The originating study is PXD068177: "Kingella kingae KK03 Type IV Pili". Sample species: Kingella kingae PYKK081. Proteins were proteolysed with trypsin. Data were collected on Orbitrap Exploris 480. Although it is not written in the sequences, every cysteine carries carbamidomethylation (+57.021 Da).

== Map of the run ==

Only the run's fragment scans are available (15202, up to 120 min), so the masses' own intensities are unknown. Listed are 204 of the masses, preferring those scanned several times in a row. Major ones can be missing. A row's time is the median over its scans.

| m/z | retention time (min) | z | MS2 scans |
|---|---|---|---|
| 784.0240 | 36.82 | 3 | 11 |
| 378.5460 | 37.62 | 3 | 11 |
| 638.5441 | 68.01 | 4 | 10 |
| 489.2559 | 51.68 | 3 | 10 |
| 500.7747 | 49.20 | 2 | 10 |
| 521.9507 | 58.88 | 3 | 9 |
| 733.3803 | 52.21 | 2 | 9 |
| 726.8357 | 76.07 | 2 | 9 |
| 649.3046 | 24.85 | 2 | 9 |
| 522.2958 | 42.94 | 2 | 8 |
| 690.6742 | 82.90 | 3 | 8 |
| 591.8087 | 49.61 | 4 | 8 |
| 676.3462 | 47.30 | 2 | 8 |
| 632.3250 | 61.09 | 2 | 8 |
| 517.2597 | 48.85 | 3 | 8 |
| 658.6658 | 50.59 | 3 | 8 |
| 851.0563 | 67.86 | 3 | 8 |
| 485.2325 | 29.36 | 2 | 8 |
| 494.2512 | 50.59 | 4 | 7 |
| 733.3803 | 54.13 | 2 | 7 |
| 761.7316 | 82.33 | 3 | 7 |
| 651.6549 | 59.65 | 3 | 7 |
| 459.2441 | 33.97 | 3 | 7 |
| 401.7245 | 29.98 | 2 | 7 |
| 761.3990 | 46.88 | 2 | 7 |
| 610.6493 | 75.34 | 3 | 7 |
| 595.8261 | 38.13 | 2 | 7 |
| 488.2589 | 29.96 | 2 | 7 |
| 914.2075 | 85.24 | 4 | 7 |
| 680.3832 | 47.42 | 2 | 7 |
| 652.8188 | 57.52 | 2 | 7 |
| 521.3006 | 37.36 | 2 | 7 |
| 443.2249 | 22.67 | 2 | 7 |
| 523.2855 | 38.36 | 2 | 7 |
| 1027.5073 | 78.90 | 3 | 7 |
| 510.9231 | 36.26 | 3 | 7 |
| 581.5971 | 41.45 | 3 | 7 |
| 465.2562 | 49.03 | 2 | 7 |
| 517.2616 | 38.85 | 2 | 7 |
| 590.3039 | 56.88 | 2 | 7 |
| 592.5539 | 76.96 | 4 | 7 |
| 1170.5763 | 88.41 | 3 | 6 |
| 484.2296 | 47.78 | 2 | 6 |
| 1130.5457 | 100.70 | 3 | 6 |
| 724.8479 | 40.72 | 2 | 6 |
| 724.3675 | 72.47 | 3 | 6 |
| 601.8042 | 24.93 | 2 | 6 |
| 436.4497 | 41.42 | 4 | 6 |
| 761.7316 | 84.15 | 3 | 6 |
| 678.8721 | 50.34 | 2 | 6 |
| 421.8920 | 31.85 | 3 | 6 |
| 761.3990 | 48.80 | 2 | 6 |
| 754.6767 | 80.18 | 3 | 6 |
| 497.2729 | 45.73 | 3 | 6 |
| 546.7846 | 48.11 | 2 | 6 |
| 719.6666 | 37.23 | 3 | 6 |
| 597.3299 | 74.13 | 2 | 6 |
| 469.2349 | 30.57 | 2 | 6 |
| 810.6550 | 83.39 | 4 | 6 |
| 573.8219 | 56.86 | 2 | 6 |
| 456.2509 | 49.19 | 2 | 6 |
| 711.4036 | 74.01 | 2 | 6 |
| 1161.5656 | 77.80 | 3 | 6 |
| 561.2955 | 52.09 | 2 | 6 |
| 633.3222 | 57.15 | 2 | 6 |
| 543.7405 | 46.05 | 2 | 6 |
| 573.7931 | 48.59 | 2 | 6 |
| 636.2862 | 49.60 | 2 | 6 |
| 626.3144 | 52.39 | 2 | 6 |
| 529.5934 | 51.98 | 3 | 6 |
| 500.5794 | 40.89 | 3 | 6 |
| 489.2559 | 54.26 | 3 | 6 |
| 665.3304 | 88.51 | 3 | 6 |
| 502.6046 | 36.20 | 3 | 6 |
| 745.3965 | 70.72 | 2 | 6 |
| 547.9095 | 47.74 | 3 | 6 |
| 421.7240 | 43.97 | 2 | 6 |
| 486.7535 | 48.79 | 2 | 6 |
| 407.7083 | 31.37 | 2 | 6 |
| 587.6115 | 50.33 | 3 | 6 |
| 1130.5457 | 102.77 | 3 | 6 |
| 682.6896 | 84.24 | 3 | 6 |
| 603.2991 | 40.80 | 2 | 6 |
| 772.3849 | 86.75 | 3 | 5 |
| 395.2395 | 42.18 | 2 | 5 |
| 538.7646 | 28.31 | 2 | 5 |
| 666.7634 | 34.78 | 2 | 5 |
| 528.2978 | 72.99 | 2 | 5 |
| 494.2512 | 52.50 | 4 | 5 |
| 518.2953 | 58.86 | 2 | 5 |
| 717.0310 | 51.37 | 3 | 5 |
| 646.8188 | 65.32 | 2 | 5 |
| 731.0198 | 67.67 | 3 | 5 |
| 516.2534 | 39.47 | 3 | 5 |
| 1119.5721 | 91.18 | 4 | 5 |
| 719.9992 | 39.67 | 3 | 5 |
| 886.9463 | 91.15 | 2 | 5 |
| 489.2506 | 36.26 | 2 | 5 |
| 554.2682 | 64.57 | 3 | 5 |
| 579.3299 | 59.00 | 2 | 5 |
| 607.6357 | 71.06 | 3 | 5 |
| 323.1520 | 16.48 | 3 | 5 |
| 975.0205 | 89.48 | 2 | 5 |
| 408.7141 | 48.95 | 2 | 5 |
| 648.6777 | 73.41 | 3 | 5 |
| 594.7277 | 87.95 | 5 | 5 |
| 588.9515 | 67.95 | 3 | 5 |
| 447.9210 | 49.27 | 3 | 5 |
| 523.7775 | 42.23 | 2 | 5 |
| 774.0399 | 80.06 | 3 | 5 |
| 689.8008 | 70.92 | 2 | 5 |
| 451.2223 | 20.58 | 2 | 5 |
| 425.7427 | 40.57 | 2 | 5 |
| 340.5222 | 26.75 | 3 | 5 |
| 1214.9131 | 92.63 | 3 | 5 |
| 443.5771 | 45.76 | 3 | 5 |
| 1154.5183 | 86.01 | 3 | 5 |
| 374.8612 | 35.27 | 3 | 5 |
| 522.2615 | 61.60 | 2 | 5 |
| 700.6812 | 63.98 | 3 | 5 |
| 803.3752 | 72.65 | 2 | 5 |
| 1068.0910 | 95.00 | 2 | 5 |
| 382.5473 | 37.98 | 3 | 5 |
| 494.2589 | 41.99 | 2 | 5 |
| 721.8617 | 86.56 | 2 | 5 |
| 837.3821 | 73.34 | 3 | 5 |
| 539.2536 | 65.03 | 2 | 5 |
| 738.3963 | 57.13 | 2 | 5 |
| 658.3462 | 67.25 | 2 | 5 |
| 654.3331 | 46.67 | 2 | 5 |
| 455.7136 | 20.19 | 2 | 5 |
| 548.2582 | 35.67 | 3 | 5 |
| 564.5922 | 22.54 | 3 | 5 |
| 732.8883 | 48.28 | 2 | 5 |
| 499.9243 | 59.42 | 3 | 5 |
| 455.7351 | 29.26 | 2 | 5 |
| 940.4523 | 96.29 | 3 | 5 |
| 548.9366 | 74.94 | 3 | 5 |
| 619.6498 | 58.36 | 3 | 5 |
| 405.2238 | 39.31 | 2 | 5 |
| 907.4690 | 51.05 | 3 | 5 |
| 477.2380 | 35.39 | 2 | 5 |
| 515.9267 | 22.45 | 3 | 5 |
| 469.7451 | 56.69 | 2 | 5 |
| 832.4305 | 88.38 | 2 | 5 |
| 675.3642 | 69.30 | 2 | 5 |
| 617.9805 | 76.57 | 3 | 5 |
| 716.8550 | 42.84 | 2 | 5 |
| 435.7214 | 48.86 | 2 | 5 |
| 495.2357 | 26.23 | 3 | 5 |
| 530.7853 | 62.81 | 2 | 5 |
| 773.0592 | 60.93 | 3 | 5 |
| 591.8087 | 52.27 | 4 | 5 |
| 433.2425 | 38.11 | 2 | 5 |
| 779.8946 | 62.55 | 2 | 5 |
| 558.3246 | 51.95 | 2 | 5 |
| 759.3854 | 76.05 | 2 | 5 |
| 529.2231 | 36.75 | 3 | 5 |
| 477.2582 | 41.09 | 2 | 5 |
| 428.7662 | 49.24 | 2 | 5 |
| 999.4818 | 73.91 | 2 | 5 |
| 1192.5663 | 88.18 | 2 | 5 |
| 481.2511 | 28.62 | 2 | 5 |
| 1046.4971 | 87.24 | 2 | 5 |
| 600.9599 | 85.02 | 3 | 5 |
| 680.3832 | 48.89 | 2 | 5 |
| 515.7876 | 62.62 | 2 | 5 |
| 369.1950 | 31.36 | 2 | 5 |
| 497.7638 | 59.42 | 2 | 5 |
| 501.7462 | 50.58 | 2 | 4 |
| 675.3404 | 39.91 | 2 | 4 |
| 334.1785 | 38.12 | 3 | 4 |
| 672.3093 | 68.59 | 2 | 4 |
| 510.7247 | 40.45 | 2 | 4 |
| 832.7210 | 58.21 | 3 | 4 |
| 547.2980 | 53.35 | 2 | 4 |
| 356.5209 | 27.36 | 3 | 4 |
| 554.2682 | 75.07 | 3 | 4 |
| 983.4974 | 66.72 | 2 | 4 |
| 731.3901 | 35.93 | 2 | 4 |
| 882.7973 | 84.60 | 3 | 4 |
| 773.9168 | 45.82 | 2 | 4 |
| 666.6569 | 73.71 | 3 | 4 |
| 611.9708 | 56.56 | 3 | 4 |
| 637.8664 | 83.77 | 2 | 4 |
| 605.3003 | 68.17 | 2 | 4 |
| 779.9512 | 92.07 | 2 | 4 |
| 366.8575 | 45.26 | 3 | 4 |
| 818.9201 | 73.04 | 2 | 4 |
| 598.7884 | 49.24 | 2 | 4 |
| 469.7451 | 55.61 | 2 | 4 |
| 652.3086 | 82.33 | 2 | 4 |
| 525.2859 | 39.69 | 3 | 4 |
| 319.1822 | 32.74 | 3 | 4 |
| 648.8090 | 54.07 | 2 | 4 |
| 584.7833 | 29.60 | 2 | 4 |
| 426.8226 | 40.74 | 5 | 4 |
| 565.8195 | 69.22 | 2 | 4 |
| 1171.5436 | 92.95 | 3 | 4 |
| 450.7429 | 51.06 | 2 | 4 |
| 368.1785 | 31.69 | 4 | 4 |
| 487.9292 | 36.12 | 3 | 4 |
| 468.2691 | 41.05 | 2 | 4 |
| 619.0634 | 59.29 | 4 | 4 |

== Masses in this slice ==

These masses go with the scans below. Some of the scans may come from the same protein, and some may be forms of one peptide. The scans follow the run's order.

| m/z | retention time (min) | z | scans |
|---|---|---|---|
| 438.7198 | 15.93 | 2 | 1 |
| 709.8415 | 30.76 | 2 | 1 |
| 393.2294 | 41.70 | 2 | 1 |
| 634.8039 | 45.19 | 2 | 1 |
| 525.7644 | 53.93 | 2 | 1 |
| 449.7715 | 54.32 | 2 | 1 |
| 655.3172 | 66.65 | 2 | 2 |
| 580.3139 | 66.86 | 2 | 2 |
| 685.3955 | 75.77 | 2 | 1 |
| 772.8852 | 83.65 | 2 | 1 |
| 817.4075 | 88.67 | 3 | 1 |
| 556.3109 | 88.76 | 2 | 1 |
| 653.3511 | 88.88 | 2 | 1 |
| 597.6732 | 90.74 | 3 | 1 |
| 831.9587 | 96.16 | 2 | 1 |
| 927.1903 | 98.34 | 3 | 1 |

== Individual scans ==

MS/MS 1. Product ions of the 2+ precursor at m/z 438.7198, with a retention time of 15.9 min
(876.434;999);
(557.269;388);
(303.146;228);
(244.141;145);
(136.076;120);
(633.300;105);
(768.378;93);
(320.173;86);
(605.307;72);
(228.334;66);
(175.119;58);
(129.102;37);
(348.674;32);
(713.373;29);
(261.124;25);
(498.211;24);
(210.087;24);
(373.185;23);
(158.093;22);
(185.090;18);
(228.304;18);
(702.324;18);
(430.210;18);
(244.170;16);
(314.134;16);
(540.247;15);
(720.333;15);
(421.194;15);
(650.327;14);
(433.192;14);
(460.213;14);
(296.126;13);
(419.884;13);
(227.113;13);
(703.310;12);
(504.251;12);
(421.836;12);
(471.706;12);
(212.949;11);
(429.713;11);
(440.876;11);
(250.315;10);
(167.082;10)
Candidates: no peptide assigned

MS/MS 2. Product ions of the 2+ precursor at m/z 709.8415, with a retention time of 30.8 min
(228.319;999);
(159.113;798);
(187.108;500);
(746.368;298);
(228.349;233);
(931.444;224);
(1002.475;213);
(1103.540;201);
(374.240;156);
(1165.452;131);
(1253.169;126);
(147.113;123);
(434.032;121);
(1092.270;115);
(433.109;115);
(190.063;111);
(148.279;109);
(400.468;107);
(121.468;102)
Candidates: {"SVETANADQEAGVK": 0.99}
Fragment annotation:
147.113 y1
374.240 y4
746.368 y7
931.444 y9
1002.475 y10
1103.540 y11
187.108 b2
159.113 a2

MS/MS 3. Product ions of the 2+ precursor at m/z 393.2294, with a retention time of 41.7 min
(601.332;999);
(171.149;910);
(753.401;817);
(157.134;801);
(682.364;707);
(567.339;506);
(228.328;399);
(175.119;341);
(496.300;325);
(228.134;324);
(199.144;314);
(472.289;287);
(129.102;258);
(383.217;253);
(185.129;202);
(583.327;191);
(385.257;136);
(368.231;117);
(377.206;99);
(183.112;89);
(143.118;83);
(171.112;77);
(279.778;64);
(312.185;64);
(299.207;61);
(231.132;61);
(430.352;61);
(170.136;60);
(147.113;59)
Candidates: {"AIESPLR": 0.95}
Fragment annotation:
175.119 y1
385.257 y3
472.289 y4
601.332 y5
185.129 b2
368.231 y3-NH3
228.134 y4-NH3++
583.327 y5-H2O
157.134 a2

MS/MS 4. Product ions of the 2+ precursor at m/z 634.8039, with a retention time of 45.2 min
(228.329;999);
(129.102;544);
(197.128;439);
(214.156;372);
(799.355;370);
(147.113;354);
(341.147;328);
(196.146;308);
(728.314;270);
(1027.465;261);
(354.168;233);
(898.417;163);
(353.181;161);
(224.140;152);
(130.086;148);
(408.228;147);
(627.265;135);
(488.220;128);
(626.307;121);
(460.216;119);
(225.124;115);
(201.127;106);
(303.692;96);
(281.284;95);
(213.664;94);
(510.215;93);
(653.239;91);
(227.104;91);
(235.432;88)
Candidates: {"QIEVATSDYDK": 0.99}
Fragment annotation:
147.113 y1
627.265 y5
728.314 y6
799.355 y7
898.417 y8
1027.465 y9
129.102 y1-H2O
130.086 y1-NH3
224.140 b2-H2O
225.124 b2-NH3
353.181 b3-H2O
354.168 b3-NH3
214.156 a2

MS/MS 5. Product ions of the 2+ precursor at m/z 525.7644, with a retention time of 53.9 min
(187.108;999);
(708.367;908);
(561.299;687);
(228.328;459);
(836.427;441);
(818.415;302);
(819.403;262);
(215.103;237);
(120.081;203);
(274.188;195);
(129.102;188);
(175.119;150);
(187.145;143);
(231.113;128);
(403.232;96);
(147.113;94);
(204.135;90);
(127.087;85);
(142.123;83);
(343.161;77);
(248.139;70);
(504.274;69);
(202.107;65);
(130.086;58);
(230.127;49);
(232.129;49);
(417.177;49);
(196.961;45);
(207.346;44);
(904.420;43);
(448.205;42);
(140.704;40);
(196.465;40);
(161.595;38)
Candidates: {"DVQFGTEVR": 0.99}
Fragment annotation:
175.119 y1
274.188 y2
403.232 y3
504.274 y4
561.299 y5
708.367 y6
836.427 y7
215.103 b2
343.161 b3
818.415 y7-H2O
819.403 y7-NH3
187.108 a2
120.081 imm F

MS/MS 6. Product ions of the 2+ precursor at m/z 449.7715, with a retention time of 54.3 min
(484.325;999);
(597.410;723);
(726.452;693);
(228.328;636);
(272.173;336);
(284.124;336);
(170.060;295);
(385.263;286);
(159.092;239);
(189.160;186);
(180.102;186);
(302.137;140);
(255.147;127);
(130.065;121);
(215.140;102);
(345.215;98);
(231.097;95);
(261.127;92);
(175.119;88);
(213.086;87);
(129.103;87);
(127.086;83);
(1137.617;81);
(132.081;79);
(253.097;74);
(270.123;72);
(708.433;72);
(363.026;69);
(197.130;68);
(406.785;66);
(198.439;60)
Candidates: {"ATEIVIPR": 0.99}
Fragment annotation:
175.119 y1
272.173 y2
484.325 y4
597.410 y5
726.452 y6
302.137 b3
255.147 y2-NH3
284.124 b3-H2O
213.086 internal TE-H2O
231.097 internal TE

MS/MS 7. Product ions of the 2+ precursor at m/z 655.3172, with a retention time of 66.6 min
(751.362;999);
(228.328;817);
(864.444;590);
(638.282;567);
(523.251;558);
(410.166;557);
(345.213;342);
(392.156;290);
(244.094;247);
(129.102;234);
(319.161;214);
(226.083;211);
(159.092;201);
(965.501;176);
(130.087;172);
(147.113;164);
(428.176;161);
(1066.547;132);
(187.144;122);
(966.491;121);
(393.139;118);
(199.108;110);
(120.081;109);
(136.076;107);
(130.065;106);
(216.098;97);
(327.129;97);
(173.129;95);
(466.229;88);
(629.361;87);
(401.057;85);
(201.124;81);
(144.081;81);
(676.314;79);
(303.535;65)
Candidates: {"ENTTIIDGFGDK": 0.99}
Fragment annotation:
147.113 y1
319.161 y3
466.229 y4
523.251 y5
638.282 y6
751.362 y7
864.444 y8
965.501 y9
1066.547 y10
244.094 b2
129.102 y1-H2O
130.087 y1-NH3
226.083 b2-H2O
327.129 b3-H2O
428.176 b4-H2O
216.098 a2
120.081 imm F

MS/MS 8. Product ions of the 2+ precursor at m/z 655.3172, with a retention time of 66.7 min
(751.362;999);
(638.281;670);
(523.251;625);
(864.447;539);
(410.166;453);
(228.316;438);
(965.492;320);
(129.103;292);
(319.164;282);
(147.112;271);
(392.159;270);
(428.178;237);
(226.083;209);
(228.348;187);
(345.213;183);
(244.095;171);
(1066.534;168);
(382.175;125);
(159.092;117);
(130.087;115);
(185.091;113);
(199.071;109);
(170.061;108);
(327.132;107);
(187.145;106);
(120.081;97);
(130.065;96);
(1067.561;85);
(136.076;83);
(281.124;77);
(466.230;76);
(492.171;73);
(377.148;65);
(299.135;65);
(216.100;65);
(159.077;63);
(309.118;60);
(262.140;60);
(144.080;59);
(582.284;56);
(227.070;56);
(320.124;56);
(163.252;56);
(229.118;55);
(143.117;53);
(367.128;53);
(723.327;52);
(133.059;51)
Same precursor as scan 7 and at about the same time. Recurring here: scan 7's y3, y4, y5, y6, y7, y8, y9 and y10.
Candidates: {"ENTTIIDGFGDK": 0.99}
Fragment annotation:
147.112 y1
262.140 y2
319.164 y3
466.230 y4
523.251 y5
638.281 y6
751.362 y7
864.447 y8
965.492 y9
1066.534 y10
244.095 b2
129.103 y1-H2O
130.087 y1-NH3
582.284 y11-NH3++
226.083 b2-H2O
227.070 b2-NH3
327.132 b3-H2O
428.178 b4-H2O
216.100 a2
229.118 internal ID
320.124 internal DGF
377.148 internal DGFG
120.081 imm F

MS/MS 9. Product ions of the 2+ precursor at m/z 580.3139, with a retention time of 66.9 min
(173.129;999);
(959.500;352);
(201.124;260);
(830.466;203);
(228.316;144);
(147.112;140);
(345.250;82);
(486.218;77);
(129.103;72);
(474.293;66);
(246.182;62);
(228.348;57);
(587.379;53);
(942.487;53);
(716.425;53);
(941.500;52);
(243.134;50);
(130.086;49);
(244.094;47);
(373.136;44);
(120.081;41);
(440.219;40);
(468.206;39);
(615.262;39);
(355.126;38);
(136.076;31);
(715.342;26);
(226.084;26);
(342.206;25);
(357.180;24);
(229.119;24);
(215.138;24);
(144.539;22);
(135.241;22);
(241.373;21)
Candidates: {"SLENELEVVK": 0.99}
Fragment annotation:
147.112 y1
246.182 y2
345.250 y3
474.293 y4
587.379 y5
716.425 y6
830.466 y7
959.500 y8
201.124 b2
129.103 y1-H2O
130.086 y1-NH3
941.500 y8-H2O
942.487 y8-NH3
173.129 a2
215.138 internal LE-CO
226.084 internal EN-H2O
229.119 internal EV
243.134 internal LE
244.094 internal EN
342.206 internal LEV
355.126 internal ENE-H2O
357.180 internal LEN
373.136 internal ENE
486.218 internal LENE

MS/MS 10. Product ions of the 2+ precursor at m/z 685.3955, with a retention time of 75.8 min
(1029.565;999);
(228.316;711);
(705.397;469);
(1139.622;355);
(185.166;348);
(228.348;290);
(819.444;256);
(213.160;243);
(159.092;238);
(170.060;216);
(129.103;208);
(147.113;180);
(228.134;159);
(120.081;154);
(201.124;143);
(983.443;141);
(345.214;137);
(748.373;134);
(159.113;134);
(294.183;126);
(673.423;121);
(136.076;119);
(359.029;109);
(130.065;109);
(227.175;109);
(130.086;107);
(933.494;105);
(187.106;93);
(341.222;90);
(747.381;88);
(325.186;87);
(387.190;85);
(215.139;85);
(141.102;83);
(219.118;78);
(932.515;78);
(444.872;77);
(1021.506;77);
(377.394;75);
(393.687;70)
Candidates: {"LVQPLNPNTVFK": 0.99}
Fragment annotation:
147.113 y1
294.183 y2
705.397 y6
819.444 y7
932.515 y8
1029.565 y9
213.160 b2
341.222 b3
129.103 y1-H2O
130.086 y1-NH3
1139.622 y10-H2O
185.166 a2
201.124 internal TV
228.134 internal VQ
325.186 internal VQP
120.081 imm F

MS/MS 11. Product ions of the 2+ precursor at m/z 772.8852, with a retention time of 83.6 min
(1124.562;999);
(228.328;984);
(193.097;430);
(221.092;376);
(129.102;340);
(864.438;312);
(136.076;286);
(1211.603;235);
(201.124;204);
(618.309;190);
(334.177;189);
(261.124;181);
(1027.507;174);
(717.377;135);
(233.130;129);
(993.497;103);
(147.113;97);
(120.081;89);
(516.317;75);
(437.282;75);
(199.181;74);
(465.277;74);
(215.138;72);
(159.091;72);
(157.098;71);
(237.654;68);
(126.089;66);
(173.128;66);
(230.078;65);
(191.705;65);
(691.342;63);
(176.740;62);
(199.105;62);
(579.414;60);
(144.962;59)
Candidates: {"GYLSPYFVNDLEK": 0.99}
Fragment annotation:
147.113 y1
618.309 y5
717.377 y6
864.438 y7
1027.507 y8
1124.562 y9
1211.603 y10
221.092 b2
334.177 b3
129.102 y1-H2O
193.097 a2
173.128 internal LS-CO
201.124 internal LS
230.078 internal ND
233.130 internal PY-CO
261.124 internal PY
120.081 imm F
136.076 imm Y

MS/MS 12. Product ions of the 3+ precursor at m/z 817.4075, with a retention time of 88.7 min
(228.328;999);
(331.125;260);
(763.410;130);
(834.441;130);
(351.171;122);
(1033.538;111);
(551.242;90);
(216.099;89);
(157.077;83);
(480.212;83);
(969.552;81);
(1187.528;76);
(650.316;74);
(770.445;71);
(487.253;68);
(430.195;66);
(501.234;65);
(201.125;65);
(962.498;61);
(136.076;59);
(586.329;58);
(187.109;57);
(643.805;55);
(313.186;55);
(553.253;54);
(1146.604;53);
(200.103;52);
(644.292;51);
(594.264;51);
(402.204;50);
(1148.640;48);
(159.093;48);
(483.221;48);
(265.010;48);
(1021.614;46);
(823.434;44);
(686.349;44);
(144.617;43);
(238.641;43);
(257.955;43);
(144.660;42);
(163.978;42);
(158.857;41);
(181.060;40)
Candidates: {"TNDVAGDGTTTATVLAQAIVAEGM(+15.99)K": 0.99}
Fragment annotation:
351.171 y3
480.212 y4
551.242 y5
650.316 y6
763.410 y7
834.441 y8
962.498 y9
1033.538 y10
1146.604 y11
216.099 b2
331.125 b3
430.195 b4
501.234 b5
487.253 y5-CH4SO
770.445 y8-CH4SO
483.221 b5-H2O
1187.528 b13-H2O
313.186 internal LAQ

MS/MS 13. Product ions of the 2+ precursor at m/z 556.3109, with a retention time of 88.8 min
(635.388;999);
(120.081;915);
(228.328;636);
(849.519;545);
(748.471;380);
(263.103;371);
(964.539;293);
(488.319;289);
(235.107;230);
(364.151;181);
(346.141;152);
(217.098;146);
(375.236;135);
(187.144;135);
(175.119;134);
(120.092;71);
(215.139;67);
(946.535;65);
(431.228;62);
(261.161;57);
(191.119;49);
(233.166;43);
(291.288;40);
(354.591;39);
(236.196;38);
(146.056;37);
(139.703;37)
Candidates: {"FDTLFLSLR": 0.99}
Fragment annotation:
175.119 y1
375.236 y3
488.319 y4
635.388 y5
748.471 y6
849.519 y7
964.539 y8
263.103 b2
364.151 b3
946.535 y8-H2O
346.141 b3-H2O
235.107 a2
187.144 internal TL-CO
215.139 internal TL
233.166 internal LF-CO
261.161 internal LF
120.081 imm F

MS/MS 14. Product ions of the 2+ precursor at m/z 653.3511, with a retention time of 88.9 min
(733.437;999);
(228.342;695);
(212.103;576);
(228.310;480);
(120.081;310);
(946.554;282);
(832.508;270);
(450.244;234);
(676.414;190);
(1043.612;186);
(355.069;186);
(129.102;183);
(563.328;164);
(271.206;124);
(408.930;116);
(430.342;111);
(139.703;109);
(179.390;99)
Candidates: {"FDPNVGLLGAFR": 0.99}
Fragment annotation:
450.244 y4
563.328 y5
676.414 y6
733.437 y7
832.508 y8
946.554 y9
1043.612 y10
212.103 internal PN
120.081 imm F

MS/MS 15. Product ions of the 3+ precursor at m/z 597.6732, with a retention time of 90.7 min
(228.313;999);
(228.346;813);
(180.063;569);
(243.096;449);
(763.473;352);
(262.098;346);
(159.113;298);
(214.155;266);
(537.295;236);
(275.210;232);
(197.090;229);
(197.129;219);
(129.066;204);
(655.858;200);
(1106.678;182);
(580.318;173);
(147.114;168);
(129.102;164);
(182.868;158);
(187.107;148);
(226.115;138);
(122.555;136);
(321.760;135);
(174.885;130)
Candidates: {"QIAGLDSPFVLLFDKK": 0.90}
Fragment annotation:
147.114 y1
275.210 y2
537.295 y4
763.473 y6
1106.678 y9
129.102 y1-H2O
187.107 y3-NH3++
580.318 b6-H2O
214.155 a2

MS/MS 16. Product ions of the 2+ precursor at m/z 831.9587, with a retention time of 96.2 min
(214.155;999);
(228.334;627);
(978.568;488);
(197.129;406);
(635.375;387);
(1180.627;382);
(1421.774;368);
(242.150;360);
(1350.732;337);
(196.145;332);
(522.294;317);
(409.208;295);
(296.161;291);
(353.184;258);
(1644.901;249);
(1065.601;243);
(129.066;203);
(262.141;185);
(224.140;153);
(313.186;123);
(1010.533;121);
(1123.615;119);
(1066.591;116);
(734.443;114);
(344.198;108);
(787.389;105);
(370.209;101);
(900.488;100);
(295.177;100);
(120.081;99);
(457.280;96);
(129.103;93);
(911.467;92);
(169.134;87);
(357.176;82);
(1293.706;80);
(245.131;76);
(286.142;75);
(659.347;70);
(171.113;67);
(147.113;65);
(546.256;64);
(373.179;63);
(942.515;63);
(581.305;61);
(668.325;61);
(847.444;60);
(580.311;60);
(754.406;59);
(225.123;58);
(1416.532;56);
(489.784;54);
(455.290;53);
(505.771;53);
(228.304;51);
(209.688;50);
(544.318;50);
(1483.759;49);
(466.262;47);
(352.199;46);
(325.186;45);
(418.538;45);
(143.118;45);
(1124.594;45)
Relative to scan 15, this peptide measures about 128.09 Da lighter. Shared peaks include scan 15's y1. Shifted by that mass: that scan's y4 to 409.208 (y3 here), y6 to 635.375 (y5 here), y9 to 978.568 (y8 here).
Candidates: {"QIAGLDSPFVLLFDK": 0.99}
Fragment annotation:
147.113 y1
262.141 y2
409.208 y3
522.294 y4
635.375 y5
734.443 y6
978.568 y8
489.784 y8++
1065.601 y9
1180.627 y10
1293.706 y11
1350.732 y12
1421.774 y13
242.150 b2
313.186 b3
370.209 b4
129.103 y1-H2O
224.140 b2-H2O
225.123 b2-NH3
295.177 b3-H2O
296.161 b3-NH3
352.199 b4-H2O
353.184 b4-NH3
466.262 b5-NH3
580.311 b6-H2O
668.325 b7-NH3
911.467 b9-H2O
1010.533 b10-H2O
1123.615 b11-H2O
1124.594 b11-NH3
214.155 a2
129.066 internal AG
143.118 internal GL-CO
171.113 internal GL
245.131 internal PF
286.142 internal GLD
344.198 internal PFV
357.176 internal AGLD
457.280 internal PFVL
120.081 imm F

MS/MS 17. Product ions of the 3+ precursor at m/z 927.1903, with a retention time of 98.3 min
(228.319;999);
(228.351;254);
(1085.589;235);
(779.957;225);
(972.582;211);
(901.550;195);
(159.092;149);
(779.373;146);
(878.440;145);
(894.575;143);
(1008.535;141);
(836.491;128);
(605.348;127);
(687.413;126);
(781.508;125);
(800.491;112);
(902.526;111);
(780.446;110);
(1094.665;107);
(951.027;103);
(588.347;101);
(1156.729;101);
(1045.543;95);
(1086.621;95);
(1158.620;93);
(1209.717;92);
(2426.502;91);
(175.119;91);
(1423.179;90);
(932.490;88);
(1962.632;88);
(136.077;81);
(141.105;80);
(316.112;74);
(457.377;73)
Candidates: {"TSRPLLIIAEDVEGEALATLVVNSIR": 0.90}
Fragment annotation:
175.119 y1
588.347 y5
687.413 y6
800.491 y7
901.550 y8
972.582 y9
781.508 b7
894.575 b8
1094.665 b10
605.348 b11++
316.112 internal AED

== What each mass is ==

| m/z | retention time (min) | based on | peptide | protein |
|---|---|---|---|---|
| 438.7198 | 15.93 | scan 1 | unassigned | - |
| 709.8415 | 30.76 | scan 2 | SVETANADQEAGVK | groEL |
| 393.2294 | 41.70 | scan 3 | AIESPLR | groEL |
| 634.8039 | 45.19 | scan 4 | QIEVATSDYDK | groEL |
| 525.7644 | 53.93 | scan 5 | DVQFGTEVR | groEL |
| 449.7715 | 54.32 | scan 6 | ATEIVIPR | Alpha-glucan phosphorylase (A0AAX2J137) |
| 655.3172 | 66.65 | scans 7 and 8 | ENTTIIDGFGDK | groEL |
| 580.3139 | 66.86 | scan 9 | SLENELEVVK | groEL |
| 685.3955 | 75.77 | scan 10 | LVQPLNPNTVFK | Alpha-glucan phosphorylase (A0AAX2J137) |
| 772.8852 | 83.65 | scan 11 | GYLSPYFVNDLEK | groEL |
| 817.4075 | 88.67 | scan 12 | TNDVAGDGTTTATVLAQAIVAEGM(+15.99)K | groEL |
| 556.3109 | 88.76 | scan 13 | FDTLFLSLR | Alpha-glucan phosphorylase (A0AAX2J137) |
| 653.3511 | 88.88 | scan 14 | FDPNVGLLGAFR | Alpha-glucan phosphorylase (A0AAX2J137) |
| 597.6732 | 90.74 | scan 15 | QIAGLDSPFVLLFDKK | groEL |
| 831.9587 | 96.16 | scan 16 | QIAGLDSPFVLLFDK | groEL |
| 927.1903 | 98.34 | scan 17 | TSRPLLIIAEDVEGEALATLVVNSIR | groEL |

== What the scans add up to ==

- Scans 2, 3, 4, 5, 7, 8, 9, 11, 12, 15, 16 and 17: 11 peptides of Chaperonin GroEL (groEL, A0A1W1WV69). These scans cover residues 5-13, 81-105, 182-191, 198-226, 243-268, 328-339, 352-362, 428-441 and 446-452 of its 546 residues.
- Scans 6, 10, 13 and 14: 4 peptides of Alpha-glucan phosphorylase (NCTC10529_00274, A0AAX2J137). These scans cover residues 98-106, 154-173 and 256-267 of its 381 residues.